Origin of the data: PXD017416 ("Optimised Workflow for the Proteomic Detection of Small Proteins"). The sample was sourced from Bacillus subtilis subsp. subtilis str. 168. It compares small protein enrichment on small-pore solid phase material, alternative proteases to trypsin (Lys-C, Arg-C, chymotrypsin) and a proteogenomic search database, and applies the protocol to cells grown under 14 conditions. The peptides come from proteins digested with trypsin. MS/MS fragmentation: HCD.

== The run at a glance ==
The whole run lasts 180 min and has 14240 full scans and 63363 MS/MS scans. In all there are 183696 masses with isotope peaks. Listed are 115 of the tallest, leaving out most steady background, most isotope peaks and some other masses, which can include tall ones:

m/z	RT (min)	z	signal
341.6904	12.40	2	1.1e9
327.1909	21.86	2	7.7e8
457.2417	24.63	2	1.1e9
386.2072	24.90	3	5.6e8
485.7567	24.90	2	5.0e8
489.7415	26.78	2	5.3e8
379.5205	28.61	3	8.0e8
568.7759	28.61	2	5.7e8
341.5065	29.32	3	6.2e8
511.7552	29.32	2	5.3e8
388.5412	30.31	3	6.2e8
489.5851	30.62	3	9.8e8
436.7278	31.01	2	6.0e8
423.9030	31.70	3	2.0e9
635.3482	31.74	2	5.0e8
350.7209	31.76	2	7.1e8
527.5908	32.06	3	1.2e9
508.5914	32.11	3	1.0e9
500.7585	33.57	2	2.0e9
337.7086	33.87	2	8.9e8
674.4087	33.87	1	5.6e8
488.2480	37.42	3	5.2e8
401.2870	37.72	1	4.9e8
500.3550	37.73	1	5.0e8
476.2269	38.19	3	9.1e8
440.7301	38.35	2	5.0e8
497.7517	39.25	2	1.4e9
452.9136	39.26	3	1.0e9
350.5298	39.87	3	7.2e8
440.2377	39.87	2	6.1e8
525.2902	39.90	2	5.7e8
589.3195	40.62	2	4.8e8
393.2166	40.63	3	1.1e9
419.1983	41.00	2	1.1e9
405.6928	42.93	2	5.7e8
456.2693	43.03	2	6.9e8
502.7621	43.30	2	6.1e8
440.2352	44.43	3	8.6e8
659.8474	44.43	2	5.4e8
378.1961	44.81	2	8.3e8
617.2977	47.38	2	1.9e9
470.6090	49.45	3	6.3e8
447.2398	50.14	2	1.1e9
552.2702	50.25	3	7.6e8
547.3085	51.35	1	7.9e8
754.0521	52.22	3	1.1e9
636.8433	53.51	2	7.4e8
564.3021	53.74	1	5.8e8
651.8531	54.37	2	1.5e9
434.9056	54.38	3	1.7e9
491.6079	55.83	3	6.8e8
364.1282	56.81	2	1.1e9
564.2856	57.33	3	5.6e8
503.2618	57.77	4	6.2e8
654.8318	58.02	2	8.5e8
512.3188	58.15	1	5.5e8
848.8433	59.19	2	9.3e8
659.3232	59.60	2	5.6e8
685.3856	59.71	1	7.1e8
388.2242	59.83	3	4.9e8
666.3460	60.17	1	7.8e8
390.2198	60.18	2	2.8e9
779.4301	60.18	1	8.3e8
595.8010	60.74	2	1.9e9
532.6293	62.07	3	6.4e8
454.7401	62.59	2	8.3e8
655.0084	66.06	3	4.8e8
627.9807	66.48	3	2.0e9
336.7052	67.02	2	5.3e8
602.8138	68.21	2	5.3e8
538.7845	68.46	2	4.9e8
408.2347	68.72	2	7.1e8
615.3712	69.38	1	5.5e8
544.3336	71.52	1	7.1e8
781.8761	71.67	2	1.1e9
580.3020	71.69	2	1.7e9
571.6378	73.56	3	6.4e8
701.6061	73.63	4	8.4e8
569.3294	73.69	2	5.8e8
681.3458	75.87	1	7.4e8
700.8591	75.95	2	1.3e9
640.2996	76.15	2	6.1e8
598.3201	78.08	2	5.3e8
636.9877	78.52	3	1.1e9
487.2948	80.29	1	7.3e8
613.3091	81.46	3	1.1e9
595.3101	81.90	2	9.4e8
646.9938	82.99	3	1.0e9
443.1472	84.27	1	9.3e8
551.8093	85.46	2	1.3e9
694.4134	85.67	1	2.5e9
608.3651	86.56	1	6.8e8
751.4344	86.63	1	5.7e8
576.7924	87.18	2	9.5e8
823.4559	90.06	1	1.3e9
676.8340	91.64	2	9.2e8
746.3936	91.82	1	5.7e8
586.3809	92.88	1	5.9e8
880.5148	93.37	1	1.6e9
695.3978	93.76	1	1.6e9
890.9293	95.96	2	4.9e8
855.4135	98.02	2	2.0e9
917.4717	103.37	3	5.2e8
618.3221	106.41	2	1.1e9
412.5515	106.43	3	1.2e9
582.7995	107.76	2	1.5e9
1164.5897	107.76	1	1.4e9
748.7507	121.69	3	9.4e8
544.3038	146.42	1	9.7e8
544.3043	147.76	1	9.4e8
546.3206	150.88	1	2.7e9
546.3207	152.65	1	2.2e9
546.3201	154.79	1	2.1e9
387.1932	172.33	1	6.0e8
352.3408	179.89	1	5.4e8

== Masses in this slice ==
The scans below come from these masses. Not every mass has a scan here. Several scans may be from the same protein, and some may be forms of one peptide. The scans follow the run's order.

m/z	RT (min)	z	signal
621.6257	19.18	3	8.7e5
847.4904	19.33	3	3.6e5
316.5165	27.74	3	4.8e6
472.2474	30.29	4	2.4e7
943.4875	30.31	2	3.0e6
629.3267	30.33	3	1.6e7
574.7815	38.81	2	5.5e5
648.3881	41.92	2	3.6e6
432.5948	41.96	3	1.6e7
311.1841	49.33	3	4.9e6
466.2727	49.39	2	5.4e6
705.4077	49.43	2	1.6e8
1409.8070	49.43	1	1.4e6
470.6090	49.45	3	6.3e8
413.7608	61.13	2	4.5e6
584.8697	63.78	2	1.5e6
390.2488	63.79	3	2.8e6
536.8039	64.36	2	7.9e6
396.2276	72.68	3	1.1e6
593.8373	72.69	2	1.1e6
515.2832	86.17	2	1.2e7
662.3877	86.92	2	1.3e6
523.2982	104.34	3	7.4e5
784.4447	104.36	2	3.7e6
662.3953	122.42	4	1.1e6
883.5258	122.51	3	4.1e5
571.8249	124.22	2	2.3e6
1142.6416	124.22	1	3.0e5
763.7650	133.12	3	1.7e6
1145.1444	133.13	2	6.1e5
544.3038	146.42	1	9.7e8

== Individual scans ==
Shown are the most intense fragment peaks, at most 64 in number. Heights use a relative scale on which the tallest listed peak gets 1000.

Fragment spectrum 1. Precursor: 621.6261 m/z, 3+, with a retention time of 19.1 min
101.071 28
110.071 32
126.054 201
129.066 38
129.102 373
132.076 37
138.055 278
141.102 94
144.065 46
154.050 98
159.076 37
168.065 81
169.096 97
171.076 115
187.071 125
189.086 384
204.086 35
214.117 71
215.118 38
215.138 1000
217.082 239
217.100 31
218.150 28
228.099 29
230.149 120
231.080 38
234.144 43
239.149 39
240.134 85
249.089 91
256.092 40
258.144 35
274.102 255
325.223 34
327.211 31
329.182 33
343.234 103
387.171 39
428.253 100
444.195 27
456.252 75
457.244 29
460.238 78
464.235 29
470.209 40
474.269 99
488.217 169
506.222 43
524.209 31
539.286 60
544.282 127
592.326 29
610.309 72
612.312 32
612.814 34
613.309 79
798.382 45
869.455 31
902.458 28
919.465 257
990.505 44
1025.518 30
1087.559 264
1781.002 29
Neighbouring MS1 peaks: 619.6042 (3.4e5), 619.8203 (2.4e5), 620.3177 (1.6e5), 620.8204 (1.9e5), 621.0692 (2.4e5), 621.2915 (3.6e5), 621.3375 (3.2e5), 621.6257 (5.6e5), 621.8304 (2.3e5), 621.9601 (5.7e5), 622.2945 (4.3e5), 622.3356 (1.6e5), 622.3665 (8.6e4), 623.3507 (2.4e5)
Rank 1: SEGAGESSAPAPTEKTESK, probable
Identified fragments: 189.086 (a2), 129.102 (y1-H2O), 1087.559 (y10), 919.465 (y8), 274.102 (b3), 217.082 (b2), 544.282 (y10 2+), 240.134 (int. APA), 460.238 (y8 2+), 990.505 (y9), 234.144 (y2), 256.092 (b3-H2O), 464.235 (y4), 592.326 (y5)

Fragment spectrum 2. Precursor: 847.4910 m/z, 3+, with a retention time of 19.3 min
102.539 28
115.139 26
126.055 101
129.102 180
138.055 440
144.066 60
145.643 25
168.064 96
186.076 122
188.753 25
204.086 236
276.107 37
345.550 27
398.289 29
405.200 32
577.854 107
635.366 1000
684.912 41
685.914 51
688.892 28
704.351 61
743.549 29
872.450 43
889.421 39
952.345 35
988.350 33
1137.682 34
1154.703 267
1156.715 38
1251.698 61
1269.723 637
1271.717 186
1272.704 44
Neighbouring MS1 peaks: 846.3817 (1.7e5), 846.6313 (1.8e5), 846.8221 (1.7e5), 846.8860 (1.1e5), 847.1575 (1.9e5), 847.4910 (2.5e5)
Rank 1: unidentified

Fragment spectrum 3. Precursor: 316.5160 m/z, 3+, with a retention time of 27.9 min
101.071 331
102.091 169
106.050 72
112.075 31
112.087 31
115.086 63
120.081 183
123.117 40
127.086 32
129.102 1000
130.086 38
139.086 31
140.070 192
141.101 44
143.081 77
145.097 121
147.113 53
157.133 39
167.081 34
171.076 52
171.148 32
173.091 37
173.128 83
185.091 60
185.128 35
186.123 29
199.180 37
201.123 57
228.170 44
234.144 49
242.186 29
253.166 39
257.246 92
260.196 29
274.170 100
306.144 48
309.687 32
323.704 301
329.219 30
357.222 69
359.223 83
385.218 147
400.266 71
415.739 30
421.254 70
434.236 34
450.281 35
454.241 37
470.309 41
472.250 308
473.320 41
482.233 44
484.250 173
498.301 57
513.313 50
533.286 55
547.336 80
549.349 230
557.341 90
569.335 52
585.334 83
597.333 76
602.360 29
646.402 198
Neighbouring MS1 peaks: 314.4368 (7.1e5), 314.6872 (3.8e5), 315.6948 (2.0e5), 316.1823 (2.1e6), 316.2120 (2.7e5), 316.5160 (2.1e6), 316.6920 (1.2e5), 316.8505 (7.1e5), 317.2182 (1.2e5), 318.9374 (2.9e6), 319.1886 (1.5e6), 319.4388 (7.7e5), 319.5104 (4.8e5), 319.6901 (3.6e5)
Rank 1: no reliable match

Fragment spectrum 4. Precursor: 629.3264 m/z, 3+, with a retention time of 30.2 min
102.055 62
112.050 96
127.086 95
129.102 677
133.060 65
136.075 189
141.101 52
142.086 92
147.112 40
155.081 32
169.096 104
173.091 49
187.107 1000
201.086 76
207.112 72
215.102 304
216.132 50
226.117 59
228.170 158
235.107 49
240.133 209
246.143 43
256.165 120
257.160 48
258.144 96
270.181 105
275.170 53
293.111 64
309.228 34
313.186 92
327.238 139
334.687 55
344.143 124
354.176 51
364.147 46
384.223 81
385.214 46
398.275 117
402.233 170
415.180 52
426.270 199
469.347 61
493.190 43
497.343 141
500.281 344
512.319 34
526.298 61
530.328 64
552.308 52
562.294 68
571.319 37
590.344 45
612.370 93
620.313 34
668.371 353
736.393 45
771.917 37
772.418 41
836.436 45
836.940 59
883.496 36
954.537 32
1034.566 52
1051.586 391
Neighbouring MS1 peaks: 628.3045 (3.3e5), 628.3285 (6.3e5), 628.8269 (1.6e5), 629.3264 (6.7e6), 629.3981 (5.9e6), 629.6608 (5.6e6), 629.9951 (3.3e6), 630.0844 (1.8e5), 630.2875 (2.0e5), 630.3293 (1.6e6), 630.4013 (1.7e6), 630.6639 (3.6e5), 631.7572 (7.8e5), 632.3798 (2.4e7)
Rank 1: DVEAYEKPASKPAPQQK, confident
Identified fragments: 187.107 (a2), 129.102 (y1-H2O), 1051.586 (y10), 668.371 (y6), 500.281 (y4), 215.102 (b2), 136.075 (Imm-Y), 344.143 (b3), 169.096 (int. PA), 258.144 (y2-NH3), 313.186 (int. SKP), 384.223 (int. KPAS), 201.086 (int. EA), 207.112 (int. AY-CO), 293.111 (int. YE), 102.055 (Imm-E), 526.298 (y10 2+), 226.117 (int. PQ), 836.940 (y15 2+ iso1), 334.687 (y6 2+), 275.170 (y2), 141.101 (int. PA-CO), 415.180 (b4), 1034.566 (y10-NH3), 552.308 (int. PASKPA), 354.176 (int. PQQ), 216.132 (int. SK), 235.107 (int. AY), 173.091 (int. EA-CO), 257.160 (y2-H2O), 364.147 (int. EAY), 736.393 (y13 2+), 590.344 (y11 2+), 836.436 (y15 2+), 493.190 (int. EAYE), 772.418 (y14 2+ iso1), 147.112 (y1), 571.319 (y5), 771.917 (y14 2+), 883.496 (y8), 954.537 (y9)

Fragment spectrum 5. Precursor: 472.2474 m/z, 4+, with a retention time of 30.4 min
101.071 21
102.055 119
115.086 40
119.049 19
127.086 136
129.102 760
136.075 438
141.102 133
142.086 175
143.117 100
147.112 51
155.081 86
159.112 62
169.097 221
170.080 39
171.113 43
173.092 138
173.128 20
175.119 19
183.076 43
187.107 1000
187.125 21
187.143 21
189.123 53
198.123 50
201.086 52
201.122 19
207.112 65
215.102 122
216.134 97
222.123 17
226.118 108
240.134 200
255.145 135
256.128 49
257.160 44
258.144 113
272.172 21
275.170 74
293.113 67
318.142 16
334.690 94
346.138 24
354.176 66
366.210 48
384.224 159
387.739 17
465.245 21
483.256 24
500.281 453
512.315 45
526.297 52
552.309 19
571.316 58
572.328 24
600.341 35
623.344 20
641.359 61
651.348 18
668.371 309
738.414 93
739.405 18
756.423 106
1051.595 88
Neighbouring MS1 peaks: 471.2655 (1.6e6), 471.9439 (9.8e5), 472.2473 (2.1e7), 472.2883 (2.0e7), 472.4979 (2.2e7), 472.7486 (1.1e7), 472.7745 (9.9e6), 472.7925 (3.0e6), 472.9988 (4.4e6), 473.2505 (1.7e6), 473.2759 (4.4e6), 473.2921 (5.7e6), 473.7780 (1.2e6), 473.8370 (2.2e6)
Same neutral mass as scan 4, in a different charge state and at about the same time. Recurring here: scan 4's y1, y2, y4, y5, y6, y6 2+, y10 and y10 2+.
Rank 1: DVEAYEKPASKPAPQQK, probable
Identified fragments: 187.107 (a2), 129.102 (y1-H2O), 500.281 (y4), 136.075 (Imm-Y), 668.371 (y6), 169.097 (int. PA), 384.224 (int. KPAS), 173.092 (int. EA-CO), 141.102 (int. PA-CO), 215.102 (b2), 102.055 (Imm-E), 258.144 (y2-NH3), 226.118 (int. PQ), 216.134 (int. SK), 334.690 (y6 2+), 1051.595 (y10), 275.170 (y2), 293.113 (int. YE), 354.176 (int. PQQ), 571.316 (y5), 526.297 (y10 2+), 201.086 (int. EA), 147.112 (y1), 198.123 (int. PQ-CO), 256.128 (int. PAS), 257.160 (y2-H2O), 183.076 (int. EA-H2O), 483.256 (y4-NH3), 101.071 (Imm-Q), 552.309 (int. PASKPA), 651.348 (y6-NH3)

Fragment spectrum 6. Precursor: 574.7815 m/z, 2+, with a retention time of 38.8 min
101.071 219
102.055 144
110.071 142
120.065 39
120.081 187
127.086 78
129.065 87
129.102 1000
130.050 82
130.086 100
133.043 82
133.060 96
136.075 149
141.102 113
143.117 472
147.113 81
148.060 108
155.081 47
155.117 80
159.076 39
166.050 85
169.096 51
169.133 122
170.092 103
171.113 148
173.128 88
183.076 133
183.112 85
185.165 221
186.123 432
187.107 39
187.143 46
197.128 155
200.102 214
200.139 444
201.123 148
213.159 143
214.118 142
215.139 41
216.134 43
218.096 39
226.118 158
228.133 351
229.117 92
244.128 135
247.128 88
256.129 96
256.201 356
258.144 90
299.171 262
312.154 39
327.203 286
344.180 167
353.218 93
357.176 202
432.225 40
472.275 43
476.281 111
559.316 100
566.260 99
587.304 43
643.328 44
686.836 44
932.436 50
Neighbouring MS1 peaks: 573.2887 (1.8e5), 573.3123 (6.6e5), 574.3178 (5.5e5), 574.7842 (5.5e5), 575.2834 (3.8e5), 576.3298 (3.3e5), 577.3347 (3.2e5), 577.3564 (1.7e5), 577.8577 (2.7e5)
Rank 1: AQQSFDKPVE, probable
Identified fragments: 101.071 (Imm-Q), 200.102 (b2), 120.081 (Imm-F), 344.180 (y3), 102.055 (Imm-E), 183.076 (b2-NH3), 148.060 (y1), 566.260 (precursor-NH3 2+), 229.117 (y2-H2O), 247.128 (y2), 130.050 (y1-H2O), 932.436 (y8-NH3), 587.304 (y5), 472.275 (y4)

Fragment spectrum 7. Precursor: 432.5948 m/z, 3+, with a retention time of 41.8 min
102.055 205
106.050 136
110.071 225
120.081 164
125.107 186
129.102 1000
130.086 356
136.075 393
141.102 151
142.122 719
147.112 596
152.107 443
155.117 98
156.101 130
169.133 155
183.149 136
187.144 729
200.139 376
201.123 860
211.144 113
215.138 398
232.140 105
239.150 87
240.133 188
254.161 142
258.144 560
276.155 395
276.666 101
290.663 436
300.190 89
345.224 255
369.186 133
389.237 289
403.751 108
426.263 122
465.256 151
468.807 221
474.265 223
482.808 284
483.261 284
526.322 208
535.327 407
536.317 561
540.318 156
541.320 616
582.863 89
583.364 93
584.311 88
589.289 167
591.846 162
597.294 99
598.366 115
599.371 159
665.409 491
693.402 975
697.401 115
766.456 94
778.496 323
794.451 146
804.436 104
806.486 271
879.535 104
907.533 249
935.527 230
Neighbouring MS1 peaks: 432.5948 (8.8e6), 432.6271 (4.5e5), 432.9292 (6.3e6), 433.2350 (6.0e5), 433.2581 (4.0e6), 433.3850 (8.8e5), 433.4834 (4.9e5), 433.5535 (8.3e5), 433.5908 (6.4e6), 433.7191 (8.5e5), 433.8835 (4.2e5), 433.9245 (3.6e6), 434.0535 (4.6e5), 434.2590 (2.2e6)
Rank 1: LTPRAASPIIEK, confident
Identified fragments: 129.102 (y1-H2O), 187.144 (a2), 541.320 (y10 2+), 147.112 (y1), 258.144 (y2-H2O), 215.138 (b2), 276.155 (y2), 130.086 (y1-NH3), 389.237 (y3), 907.533 (b9), 102.055 (Imm-E), 591.846 (y11 2+), 599.371 (y5), 794.451 (b8), 697.401 (b7), 879.535 (a9), 766.456 (a8), 300.190 (y5 2+)

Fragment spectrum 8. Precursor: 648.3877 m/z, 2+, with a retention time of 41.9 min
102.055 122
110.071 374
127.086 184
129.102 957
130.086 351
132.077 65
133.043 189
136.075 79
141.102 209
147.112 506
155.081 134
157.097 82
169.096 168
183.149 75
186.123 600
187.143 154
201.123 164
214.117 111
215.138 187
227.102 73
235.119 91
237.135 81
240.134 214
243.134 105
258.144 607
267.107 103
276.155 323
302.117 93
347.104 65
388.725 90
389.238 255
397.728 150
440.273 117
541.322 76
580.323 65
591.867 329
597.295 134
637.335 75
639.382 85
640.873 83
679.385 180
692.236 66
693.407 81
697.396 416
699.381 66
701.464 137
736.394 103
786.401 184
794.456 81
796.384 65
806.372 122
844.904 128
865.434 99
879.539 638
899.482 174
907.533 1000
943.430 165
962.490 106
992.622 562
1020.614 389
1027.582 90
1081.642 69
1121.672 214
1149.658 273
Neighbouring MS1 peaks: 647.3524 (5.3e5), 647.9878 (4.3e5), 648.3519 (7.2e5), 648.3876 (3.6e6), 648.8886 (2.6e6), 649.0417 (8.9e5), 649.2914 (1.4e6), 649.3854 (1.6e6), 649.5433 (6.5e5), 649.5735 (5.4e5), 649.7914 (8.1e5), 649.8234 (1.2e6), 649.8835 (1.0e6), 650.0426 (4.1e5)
The same neutral mass as scan 7, in a different charge state and at about the same time. The peaks in common include that scan's b2, b7, b8, b9, y1, y2, y3 and y10 2+.
Rank 1: LTPRAASPIIEK, confident
Identified fragments: 907.533 (b9), 129.102 (y1-H2O), 879.539 (a9), 258.144 (y2-H2O), 992.622 (a10), 147.112 (y1), 697.396 (b7), 1020.614 (b10), 130.086 (y1-NH3), 276.155 (y2), 1149.658 (b11), 389.238 (y3), 215.138 (b2), 679.385 (b7-H2O), 187.143 (a2), 397.728 (b8 2+), 102.055 (Imm-E), 388.725 (b8-H2O 2+), 639.382 (precursor-H2O 2+), 794.456 (b8), 541.322 (y10 2+), 1081.642 (y10)

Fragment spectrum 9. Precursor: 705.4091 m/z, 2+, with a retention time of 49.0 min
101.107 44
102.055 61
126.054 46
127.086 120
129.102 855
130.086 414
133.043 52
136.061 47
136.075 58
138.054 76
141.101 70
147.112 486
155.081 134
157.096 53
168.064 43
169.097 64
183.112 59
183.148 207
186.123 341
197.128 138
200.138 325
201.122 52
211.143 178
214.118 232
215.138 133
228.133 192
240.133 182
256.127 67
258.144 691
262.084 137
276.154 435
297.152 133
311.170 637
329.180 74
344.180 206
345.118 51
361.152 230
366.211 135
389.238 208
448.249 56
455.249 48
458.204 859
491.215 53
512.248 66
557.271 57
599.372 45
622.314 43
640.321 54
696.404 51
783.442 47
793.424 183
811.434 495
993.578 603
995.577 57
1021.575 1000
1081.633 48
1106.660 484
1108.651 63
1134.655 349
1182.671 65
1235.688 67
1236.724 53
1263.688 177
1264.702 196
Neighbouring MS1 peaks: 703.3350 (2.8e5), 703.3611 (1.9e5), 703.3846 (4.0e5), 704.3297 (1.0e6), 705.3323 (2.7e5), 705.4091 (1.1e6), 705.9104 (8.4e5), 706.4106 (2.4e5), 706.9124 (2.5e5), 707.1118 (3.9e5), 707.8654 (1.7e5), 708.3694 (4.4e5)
Compared with scan 7, the neutral mass is about 114.04 Da heavier. Recurring here: that scan's y1, y2, y3 and y5. Moved by the same mass: that scan's b2 to 329.180 (b3 here), b7 to 811.434 (b8 here), b9 to 1021.575 (b10 here).
Rank 1: NLTPRAASPIIEK, confident
Identified fragments: 1021.575 (b10), 129.102 (y1-H2O), 258.144 (y2-H2O), 311.170 (b3-H2O), 993.578 (a10), 811.434 (b8), 147.112 (y1), 1106.660 (a11), 276.154 (y2), 130.086 (y1-NH3), 1134.655 (b11), 200.138 (a2), 389.238 (y3), 183.148 (int. PI-CO), 1264.702 (b12 iso1), 228.133 (b2), 793.424 (b8-H2O), 211.143 (int. PI), 1263.688 (b12), 197.128 (int. LT-H2O), 215.138 (int. LT), 329.180 (b3), 256.127 (int. ASP), 1182.671 (y11), 102.055 (Imm-E), 696.404 (precursor-H2O 2+), 1081.633 (y10), 783.442 (a8), 599.372 (y5), 101.107 (Imm-K)

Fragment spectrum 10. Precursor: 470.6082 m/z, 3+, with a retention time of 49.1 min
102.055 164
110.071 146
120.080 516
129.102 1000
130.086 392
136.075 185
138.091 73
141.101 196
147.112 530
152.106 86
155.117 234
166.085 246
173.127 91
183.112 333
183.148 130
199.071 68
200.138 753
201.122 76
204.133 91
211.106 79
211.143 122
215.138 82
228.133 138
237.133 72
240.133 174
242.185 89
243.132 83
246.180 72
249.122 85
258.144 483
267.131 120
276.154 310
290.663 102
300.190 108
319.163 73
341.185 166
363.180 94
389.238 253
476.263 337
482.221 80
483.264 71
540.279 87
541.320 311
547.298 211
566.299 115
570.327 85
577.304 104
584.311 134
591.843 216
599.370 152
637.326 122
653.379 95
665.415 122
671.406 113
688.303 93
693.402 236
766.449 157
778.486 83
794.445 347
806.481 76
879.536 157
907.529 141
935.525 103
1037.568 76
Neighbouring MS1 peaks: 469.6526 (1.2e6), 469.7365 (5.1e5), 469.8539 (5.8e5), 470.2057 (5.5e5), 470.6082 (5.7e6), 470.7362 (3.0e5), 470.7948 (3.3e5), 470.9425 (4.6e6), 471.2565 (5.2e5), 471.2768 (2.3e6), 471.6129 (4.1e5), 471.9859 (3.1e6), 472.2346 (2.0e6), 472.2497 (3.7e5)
Same neutral mass as scan 9, in a different charge state and at about the same time. Shared peaks include that scan's b2, y1, y2, y3 and y5.
Rank 1: NLTPRAASPIIEK, confident
Identified fragments: 129.102 (y1-H2O), 200.138 (a2), 147.112 (y1), 258.144 (y2-H2O), 130.086 (y1-NH3), 541.320 (y10 2+), 276.154 (y2), 389.238 (y3), 591.843 (y11 2+), 102.055 (Imm-E), 599.370 (y5), 228.133 (b2), 300.190 (y5 2+), 211.106 (b2-NH3), 483.264 (int. PRAAS)

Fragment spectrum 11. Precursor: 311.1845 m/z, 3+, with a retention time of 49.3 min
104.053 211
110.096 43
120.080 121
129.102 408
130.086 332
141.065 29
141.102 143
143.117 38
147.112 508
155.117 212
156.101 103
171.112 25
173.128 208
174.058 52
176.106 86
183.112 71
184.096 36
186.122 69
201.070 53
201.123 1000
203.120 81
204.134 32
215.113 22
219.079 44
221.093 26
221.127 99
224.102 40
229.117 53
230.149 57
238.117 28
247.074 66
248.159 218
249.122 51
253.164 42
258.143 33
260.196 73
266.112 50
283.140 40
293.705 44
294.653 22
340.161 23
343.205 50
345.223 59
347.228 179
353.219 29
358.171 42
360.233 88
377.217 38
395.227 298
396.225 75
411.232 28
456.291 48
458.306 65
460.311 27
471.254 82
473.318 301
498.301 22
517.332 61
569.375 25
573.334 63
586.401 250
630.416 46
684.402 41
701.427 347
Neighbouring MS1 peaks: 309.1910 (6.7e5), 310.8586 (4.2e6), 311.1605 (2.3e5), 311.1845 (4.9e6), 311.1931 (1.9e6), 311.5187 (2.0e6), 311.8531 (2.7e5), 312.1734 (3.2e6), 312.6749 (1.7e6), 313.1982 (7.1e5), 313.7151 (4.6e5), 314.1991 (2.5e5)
Rank 1: VMDLIRGK, confident
Identified fragments: 147.112 (y1), 129.102 (y1-H2O), 701.427 (y6), 130.086 (y1-NH3), 473.318 (y4), 586.401 (y5), 104.053 (Imm-M), 360.233 (y3), 203.120 (a2), 186.122 (y2-H2O), 343.205 (y3-NH3), 456.291 (y4-NH3), 293.705 (y5 2+), 684.402 (y6-NH3), 204.134 (y2), 569.375 (y5-NH3), 498.301 (int. DLIR)

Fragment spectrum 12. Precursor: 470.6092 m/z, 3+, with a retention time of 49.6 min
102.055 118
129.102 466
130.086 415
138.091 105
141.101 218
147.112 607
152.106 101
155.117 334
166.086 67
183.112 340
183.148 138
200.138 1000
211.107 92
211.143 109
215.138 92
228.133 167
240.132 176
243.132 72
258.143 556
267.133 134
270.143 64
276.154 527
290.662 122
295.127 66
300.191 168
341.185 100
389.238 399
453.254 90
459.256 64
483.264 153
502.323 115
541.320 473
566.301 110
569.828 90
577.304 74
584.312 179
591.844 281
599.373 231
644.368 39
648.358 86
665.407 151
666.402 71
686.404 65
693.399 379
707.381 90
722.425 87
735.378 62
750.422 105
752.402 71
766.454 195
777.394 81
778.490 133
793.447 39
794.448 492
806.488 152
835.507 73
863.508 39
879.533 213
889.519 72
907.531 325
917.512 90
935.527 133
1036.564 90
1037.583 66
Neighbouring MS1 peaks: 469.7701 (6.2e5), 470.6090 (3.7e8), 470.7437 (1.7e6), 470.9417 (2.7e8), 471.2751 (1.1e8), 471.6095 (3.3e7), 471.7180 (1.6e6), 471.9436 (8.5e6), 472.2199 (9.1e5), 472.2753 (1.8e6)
Same neutral mass as scan 9, in a different charge state. The peaks in common include scan 9's b2, y1, y2, y3 and y5.
Rank 1: NLTPRAASPIIEK, confident
Identified fragments: 200.138 (a2), 147.112 (y1), 258.143 (y2-H2O), 276.154 (y2), 541.320 (y10 2+), 129.102 (y1-H2O), 130.086 (y1-NH3), 389.238 (y3), 591.844 (y11 2+), 599.373 (y5), 300.191 (y5 2+), 228.133 (b2), 483.264 (int. PRAAS), 183.148 (int. PI-CO), 102.055 (Imm-E), 502.323 (y4), 211.143 (int. PI), 211.107 (b2-NH3), 215.138 (int. LT), 707.381 (b7-NH3), 243.132 (int. IE), 686.404 (y6)

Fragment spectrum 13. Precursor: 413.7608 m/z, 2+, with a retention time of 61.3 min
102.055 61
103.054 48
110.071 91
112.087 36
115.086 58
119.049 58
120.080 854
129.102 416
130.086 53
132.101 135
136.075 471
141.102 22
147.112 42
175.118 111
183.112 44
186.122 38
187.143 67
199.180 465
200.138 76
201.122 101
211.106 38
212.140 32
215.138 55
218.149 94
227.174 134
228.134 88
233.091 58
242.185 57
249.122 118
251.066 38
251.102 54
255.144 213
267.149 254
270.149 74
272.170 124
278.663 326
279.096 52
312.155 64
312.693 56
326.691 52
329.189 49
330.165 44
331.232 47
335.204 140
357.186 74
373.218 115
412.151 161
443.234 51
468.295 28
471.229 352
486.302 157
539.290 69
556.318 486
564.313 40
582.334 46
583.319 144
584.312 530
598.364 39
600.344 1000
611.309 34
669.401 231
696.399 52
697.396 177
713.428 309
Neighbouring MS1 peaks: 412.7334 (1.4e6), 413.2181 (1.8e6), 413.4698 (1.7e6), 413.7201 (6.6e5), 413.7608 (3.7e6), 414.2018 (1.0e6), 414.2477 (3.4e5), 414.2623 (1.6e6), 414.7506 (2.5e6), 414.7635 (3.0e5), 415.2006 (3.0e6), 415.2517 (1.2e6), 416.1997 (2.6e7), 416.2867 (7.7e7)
Rank 1: ILNLTPR, confident
Identified fragments: 600.344 (y5), 199.180 (a2), 713.428 (y6), 255.144 (y2-NH3), 486.302 (y4), 583.319 (y5-NH3), 227.174 (b2), 272.170 (y2), 373.218 (y3), 175.118 (y1), 696.399 (y6-NH3), 582.334 (y5-H2O), 112.087 (Imm-R-NH3), 468.295 (y4-H2O)

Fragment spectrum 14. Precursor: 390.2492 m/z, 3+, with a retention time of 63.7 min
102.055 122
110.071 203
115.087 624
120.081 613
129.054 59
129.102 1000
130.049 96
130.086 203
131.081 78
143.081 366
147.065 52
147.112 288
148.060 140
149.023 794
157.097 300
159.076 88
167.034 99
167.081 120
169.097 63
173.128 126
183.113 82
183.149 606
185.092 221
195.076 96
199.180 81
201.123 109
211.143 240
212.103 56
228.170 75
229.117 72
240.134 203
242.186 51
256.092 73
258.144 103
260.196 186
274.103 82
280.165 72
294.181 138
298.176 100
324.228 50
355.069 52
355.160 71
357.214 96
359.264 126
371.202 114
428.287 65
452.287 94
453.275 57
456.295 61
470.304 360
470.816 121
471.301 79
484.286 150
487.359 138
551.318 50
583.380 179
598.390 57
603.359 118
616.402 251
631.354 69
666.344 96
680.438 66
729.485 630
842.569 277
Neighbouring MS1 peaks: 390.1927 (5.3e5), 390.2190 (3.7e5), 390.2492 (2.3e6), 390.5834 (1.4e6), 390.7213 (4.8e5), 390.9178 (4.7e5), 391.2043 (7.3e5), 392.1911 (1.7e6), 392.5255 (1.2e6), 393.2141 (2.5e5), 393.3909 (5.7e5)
Rank 1: AASPIIEKVLK, confident
Identified fragments: 129.102 (y1-H2O), 729.485 (y6), 115.087 (a2), 143.081 (b2), 147.112 (y1), 842.569 (y7), 616.402 (y5), 130.086 (y1-NH3), 260.196 (y2), 487.359 (y4), 359.264 (y3), 102.055 (Imm-E), 298.176 (int. SPI), 357.214 (int. EKV), 280.165 (int. SPI-H2O), 598.390 (y5-H2O), 212.103 (b3-H2O), 242.186 (y2-H2O), 324.228 (int. PII)

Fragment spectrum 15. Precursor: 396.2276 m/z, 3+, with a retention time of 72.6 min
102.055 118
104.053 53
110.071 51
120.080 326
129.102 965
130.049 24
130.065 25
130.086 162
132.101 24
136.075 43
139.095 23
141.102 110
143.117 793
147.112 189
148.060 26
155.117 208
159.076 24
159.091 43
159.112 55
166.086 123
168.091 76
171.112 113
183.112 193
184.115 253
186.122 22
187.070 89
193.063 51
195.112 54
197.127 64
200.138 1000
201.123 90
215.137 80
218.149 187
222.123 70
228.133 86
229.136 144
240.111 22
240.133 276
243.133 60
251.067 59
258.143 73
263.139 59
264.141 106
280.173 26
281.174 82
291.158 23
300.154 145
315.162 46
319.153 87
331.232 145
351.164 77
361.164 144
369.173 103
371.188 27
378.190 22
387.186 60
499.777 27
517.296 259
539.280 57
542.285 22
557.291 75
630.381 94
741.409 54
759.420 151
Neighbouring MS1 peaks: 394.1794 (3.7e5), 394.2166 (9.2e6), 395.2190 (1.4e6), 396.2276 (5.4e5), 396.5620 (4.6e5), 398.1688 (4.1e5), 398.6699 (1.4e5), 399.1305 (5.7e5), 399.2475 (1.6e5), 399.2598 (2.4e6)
Rank 1: GIEKEIGELAK, confident
Identified fragments: 200.138 (y2-H2O), 129.102 (y1-H2O), 143.117 (a2), 517.296 (y5), 147.112 (y1), 218.149 (y2), 130.086 (y1-NH3), 759.420 (y7), 300.154 (b3), 331.232 (y3), 102.055 (Imm-E), 171.112 (b2), 369.173 (int. EKE-H2O), 630.381 (y6), 201.123 (y2-NH3), 557.291 (b5), 387.186 (int. EKE), 539.280 (b5-H2O), 741.409 (y7-H2O), 371.188 (int. GELA), 499.777 (y9-H2O 2+)

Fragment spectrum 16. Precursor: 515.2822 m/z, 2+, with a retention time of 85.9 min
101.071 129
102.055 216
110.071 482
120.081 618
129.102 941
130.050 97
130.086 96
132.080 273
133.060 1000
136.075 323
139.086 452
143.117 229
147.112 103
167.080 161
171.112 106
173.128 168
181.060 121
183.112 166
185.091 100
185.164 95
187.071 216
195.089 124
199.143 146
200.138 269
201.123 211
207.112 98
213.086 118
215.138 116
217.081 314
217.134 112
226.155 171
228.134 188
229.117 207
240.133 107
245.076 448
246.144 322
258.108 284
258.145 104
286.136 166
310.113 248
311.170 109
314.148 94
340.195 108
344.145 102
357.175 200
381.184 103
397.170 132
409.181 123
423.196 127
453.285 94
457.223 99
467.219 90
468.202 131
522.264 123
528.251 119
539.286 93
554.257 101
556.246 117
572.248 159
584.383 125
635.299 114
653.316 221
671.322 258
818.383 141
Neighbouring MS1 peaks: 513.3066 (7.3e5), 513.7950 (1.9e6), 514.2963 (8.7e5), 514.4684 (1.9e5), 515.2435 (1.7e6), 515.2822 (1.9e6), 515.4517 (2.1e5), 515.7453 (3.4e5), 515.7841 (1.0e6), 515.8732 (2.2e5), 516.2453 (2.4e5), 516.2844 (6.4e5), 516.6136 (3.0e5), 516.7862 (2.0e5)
Rank 1: QVGEAVSILN, unlikely
Identified fragments: 133.060 (y1), 246.144 (y2), 258.108 (int. GEA), 200.138 (a2), 653.316 (b7-H2O), 102.055 (Imm-E), 229.117 (y2-NH3), 357.175 (int. VGEA), 228.134 (b2), 397.170 (b4-NH3), 468.202 (b5-NH3), 101.071 (a1), 240.133 (int. AVS-H2O), 258.145 (int. AVS), 467.219 (b5-H2O)

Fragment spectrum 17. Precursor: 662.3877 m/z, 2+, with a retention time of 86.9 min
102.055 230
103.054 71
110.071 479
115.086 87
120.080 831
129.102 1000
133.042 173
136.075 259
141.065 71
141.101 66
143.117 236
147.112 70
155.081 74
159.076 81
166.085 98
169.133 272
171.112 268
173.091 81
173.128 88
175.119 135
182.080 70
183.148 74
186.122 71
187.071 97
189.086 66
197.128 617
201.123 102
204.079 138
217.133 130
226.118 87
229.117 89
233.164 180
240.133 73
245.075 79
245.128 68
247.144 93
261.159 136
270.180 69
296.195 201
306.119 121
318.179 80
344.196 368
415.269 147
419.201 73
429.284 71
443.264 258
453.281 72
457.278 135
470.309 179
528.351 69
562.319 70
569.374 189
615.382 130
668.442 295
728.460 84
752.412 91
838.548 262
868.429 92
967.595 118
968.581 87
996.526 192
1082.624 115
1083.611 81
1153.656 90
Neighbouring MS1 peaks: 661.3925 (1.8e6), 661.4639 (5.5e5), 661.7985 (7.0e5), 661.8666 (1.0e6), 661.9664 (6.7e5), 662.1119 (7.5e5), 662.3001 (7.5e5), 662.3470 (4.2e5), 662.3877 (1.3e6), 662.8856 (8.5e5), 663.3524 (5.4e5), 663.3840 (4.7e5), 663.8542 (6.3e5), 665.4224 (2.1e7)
Rank 1: VAADEGLVVPVVR, confident
Identified fragments: 668.442 (y6), 171.112 (b2), 838.548 (y8), 143.117 (a2), 102.055 (Imm-E), 569.374 (y5), 470.309 (y4), 175.119 (y1), 967.595 (y9), 1082.624 (y10), 1153.656 (y11), 453.281 (y4-NH3)

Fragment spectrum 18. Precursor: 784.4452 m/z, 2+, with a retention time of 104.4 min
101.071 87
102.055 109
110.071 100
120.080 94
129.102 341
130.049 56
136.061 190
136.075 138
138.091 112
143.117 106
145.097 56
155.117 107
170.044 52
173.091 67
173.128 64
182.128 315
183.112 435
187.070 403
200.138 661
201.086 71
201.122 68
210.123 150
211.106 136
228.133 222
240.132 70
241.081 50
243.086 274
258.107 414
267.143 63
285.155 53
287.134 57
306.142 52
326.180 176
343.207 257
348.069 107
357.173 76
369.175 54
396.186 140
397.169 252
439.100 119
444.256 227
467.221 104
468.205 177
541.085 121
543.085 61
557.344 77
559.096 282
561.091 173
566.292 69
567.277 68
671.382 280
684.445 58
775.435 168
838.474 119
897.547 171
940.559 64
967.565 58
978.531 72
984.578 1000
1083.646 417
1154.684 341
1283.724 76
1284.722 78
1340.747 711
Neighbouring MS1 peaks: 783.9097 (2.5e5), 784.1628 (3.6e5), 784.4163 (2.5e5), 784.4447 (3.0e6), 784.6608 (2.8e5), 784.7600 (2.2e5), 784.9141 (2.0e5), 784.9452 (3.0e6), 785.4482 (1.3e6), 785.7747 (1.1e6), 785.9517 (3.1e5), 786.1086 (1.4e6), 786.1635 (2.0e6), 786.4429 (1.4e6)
Rank 1: QVGEAVSILNLTPRA, confident
Identified fragments: 984.578 (y9), 1340.747 (y13), 200.138 (a2), 183.112 (int. SI-H2O), 1083.646 (y10), 258.107 (int. GEA), 187.070 (int. GE), 1154.684 (y11), 671.382 (y6), 343.207 (y3), 397.169 (b4-NH3), 444.256 (y4), 228.133 (b2), 468.205 (b5-NH3), 326.180 (y3-NH3), 897.547 (y8), 775.435 (precursor-H2O 2+), 210.123 (b2-H2O), 396.186 (b4-H2O), 211.106 (b2-NH3), 102.055 (Imm-E), 467.221 (b5-H2O), 101.071 (a1), 1284.722 (y12 iso1), 357.173 (int. VGEA), 1283.724 (y12), 201.086 (int. EA), 566.292 (b6-H2O), 201.122 (int. SI), 567.277 (b6-NH3), 173.091 (int. EA-CO), 173.128 (int. SI-CO), 267.143 (b3-H2O), 285.155 (b3)

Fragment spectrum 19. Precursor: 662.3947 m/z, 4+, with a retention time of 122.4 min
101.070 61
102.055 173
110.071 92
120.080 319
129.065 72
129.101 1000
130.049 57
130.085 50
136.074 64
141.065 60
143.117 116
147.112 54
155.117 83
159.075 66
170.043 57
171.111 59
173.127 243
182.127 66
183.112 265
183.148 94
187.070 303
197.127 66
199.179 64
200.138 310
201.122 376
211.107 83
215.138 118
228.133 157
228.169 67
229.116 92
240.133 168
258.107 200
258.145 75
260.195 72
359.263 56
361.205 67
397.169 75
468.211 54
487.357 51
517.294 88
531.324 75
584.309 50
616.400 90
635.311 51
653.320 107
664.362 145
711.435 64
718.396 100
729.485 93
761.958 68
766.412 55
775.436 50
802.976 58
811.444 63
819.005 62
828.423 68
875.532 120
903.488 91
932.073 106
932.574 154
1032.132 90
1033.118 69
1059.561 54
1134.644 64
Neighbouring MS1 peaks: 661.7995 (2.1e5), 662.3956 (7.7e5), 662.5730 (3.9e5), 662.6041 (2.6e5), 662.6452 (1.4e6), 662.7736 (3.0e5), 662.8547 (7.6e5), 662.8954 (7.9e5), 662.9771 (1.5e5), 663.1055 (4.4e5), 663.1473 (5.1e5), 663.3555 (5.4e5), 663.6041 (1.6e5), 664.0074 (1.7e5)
Against scan 14, the neutral mass is about 1477.82 Da heavier. Recurring here: that scan's y1, y2, y3, y4, y5 and y6.
Rank 1: QVGEAVSILNLTPRAASPIIEKVLK, confident
Identified fragments: 129.101 (y1-H2O), 200.138 (a2), 258.107 (int. GEA), 102.055 (Imm-E), 240.133 (int. AVS-H2O), 228.133 (b2), 932.574 (y17 2+ iso1), 875.532 (y16 2+), 653.320 (b7-H2O), 932.073 (y17 2+), 729.485 (y6), 1032.132 (y19 2+), 616.400 (y5), 211.107 (b2-NH3), 258.145 (int. AVS), 397.169 (b4-NH3), 260.195 (y2), 761.958 (y14 2+), 711.435 (y13 2+), 101.070 (a1), 359.263 (y3), 766.412 (b8-H2O), 147.112 (y1), 468.211 (b5-NH3), 487.357 (y4), 775.436 (b15 2+), 584.309 (b6), 130.085 (y1-NH3)

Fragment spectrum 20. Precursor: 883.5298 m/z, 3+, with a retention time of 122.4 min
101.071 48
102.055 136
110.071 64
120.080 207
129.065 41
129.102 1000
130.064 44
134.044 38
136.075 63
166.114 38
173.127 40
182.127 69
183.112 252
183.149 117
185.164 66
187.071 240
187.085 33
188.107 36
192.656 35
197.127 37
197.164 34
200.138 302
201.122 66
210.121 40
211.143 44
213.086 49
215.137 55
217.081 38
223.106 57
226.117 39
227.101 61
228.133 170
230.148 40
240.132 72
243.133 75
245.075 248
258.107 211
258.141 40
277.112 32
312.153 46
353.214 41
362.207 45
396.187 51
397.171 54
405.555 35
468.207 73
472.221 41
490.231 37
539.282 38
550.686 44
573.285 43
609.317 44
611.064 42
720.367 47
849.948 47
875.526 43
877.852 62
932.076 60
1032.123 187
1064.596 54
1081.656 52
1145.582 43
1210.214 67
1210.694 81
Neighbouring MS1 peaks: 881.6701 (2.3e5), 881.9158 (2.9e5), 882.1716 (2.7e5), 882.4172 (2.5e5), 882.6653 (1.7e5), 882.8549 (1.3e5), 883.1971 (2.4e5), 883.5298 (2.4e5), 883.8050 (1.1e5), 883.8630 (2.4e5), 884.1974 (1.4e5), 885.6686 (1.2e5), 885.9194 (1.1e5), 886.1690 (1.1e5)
Rank 1: QVGEAVSILNLTPRAASPIIEKVLK picked at isotope +2, possible
Identified fragments: 129.102 (y1-H2O), 200.138 (a2), 258.107 (int. GEA), 1032.123 (y19 2+), 228.133 (b2), 102.055 (Imm-E), 468.207 (b5-NH3), 240.132 (int. AVS-H2O), 1210.214 (y23 2+), 932.076 (y17 2+), 397.171 (b4-NH3), 1081.656 (y20 2+), 396.187 (b4-H2O), 101.071 (a1), 875.526 (y16 2+), 258.141 (int. AVS), 210.121 (b2-H2O)

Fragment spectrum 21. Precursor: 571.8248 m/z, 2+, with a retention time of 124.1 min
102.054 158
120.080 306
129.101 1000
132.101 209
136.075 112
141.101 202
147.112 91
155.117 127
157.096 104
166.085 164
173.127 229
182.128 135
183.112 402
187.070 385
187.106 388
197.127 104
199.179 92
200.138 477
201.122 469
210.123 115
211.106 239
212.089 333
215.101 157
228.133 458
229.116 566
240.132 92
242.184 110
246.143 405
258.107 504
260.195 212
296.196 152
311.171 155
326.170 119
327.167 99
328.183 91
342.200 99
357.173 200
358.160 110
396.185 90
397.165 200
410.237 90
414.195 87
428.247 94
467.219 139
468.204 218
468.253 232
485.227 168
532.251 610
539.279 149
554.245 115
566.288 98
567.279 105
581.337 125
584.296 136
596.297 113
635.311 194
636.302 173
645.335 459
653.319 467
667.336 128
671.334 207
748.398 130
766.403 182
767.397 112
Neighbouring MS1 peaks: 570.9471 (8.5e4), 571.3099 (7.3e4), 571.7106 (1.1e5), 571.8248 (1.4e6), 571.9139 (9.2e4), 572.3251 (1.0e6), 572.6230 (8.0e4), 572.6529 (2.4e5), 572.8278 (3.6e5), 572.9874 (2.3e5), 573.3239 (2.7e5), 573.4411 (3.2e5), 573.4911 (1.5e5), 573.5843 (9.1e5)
Rank 1: QVGEAVSILNL, confident
Identified fragments: 229.116 (y2-NH3), 258.107 (int. GEA), 200.138 (a2), 653.319 (b7-H2O), 228.133 (b2), 246.143 (y2), 211.106 (b2-NH3), 468.204 (b5-NH3), 132.101 (y1), 671.334 (b7), 357.173 (int. VGEA), 397.165 (b4-NH3), 766.403 (b8-H2O), 485.227 (b5), 102.054 (Imm-E), 467.219 (b5-H2O), 584.296 (b6), 210.123 (b2-H2O), 767.397 (b8-NH3), 567.279 (b6-NH3), 342.200 (y3-NH3), 566.288 (b6-H2O), 428.247 (int. SILN), 396.185 (b4-H2O), 414.195 (b4)

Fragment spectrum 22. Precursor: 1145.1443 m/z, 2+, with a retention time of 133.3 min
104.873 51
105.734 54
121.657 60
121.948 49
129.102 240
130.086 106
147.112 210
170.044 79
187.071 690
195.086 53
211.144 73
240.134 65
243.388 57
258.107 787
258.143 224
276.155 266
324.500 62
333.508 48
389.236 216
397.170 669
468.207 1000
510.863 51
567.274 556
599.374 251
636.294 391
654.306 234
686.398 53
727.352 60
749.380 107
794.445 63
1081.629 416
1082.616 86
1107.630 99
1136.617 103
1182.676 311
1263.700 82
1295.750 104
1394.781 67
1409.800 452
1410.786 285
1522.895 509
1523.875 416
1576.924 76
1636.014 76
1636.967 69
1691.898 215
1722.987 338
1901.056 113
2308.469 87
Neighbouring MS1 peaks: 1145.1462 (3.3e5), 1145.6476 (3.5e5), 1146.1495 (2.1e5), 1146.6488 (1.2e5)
Against scan 12, this peptide measures about 879.47 Da heavier. The peaks in common include that scan's y1, y2, y3, y5 and y6.
Rank 1: (-17.03)-QVGEAVSILNLTPRAASPIIEK, confident
Identified fragments: 468.207 (b5), 258.107 (int. GEA), 187.071 (int. GE), 397.170 (b4), 567.274 (b6), 1522.895 (y14), 1409.800 (y13), 1081.629 (y10), 636.294 (b7-H2O), 1722.987 (y16), 1182.676 (y11), 276.155 (y2), 599.374 (y5), 129.102 (y1-H2O), 654.306 (b7), 258.143 (y2-H2O), 389.236 (y3), 147.112 (y1), 1901.056 (b19), 749.380 (b8-H2O), 130.086 (y1-NH3), 1295.750 (y12), 1136.617 (precursor-NH3 2+), 211.144 (int. PI), 240.134 (a3), 686.398 (y6)

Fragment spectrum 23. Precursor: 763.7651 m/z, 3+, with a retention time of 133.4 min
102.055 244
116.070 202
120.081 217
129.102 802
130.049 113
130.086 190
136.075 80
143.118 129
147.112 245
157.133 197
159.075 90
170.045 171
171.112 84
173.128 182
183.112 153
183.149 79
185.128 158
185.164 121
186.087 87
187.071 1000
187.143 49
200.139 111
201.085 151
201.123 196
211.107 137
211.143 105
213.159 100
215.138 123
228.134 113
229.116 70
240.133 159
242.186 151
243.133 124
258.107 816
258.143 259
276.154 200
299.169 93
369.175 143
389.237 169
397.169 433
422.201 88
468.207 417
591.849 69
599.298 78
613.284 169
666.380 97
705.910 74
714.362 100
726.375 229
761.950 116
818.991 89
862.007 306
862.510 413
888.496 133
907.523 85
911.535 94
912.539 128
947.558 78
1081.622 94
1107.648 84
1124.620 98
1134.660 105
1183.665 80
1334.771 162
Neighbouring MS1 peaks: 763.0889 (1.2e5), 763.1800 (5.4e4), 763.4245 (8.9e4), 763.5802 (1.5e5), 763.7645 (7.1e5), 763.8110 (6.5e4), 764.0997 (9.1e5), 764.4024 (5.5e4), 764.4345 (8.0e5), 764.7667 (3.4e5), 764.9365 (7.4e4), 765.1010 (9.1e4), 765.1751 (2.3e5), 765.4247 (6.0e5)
The same neutral mass as scan 22, at another charge and at about the same time. Recurring here: that scan's b4, b5, y1, y2, y3 and y10.
Rank 1: (-17.03)-QVGEAVSILNLTPRAASPIIEK, probable
Identified fragments: 258.107 (int. GEA), 129.102 (y1-H2O), 397.169 (b4), 468.207 (b5), 862.510 (y16 2+ iso1), 862.007 (y16 2+), 258.143 (y2-H2O), 147.112 (y1), 102.055 (Imm-E), 276.154 (y2), 130.086 (y1-NH3), 389.237 (y3), 240.133 (a3), 183.112 (a2), 369.175 (a4), 211.107 (b2), 761.950 (y14 2+), 911.535 (y17 2+), 1081.622 (y10), 591.849 (y11 2+)

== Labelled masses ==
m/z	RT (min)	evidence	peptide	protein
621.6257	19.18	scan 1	SEGAGESSAPAPTEKTESK	odhB
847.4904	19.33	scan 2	no label	-
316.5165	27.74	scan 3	no label	-
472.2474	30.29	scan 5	DVEAYEKPASKPAPQQK	odhB
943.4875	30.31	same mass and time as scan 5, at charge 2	DVEAYEKPASKPAPQQK	odhB
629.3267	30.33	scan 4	DVEAYEKPASKPAPQQK	odhB
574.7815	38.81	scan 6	AQQSFDKPVE	odhB
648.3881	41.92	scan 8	LTPRAASPIIEK	rplV
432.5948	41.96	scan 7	LTPRAASPIIEK	rplV
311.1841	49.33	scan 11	VMDLIRGK	rplV
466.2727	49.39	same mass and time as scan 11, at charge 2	VMDLIRGK	rplV
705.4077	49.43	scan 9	NLTPRAASPIIEK	rplV
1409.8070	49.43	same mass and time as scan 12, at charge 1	NLTPRAASPIIEK	rplV
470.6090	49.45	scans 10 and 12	NLTPRAASPIIEK	rplV
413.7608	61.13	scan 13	ILNLTPR	rplV
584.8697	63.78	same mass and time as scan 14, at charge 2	AASPIIEKVLK	rplV
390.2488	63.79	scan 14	AASPIIEKVLK	rplV
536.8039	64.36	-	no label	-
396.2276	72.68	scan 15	GIEKEIGELAK	odhB
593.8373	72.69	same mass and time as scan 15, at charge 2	GIEKEIGELAK	odhB
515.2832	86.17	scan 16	QVGEAVSILN (only a guess)	rplV, if the peptide is right
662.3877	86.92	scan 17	VAADEGLVVPVVR	odhB
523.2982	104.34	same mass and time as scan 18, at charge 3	QVGEAVSILNLTPRA	rplV
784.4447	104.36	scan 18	QVGEAVSILNLTPRA	rplV
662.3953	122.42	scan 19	QVGEAVSILNLTPRAASPIIEKVLK	rplV
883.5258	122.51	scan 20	QVGEAVSILNLTPRAASPIIEKVLK picked at isotope +2 (uncertain)	rplV, if the peptide is right
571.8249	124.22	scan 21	QVGEAVSILNL	rplV
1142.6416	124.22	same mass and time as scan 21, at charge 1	QVGEAVSILNL	rplV
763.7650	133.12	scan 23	(-17.03)-QVGEAVSILNLTPRAASPIIEK	rplV
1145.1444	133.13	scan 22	(-17.03)-QVGEAVSILNLTPRAASPIIEK	rplV
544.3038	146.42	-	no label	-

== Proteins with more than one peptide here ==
- Scans 1, 4, 5, 6, 15 and 17: 5 peptides of Dihydrolipoyllysine-residue succinyltransferase component of 2-oxoglutarate dehydrogenase complex (odhB, P16263). These scans cover residues 76-94, 155-171, 179-188, 284-296 and 305-315 of its 417 residues.
- Scans 7, 8, 9, 10, 11, 12, 13, 14, 18, 19, 21, 22 and 23: 9 peptides of Large ribosomal subunit protein uL22 (rplV, P42060). These scans cover residues 20-52 of its 113 residues. Scans 16 and 20 may belong here too.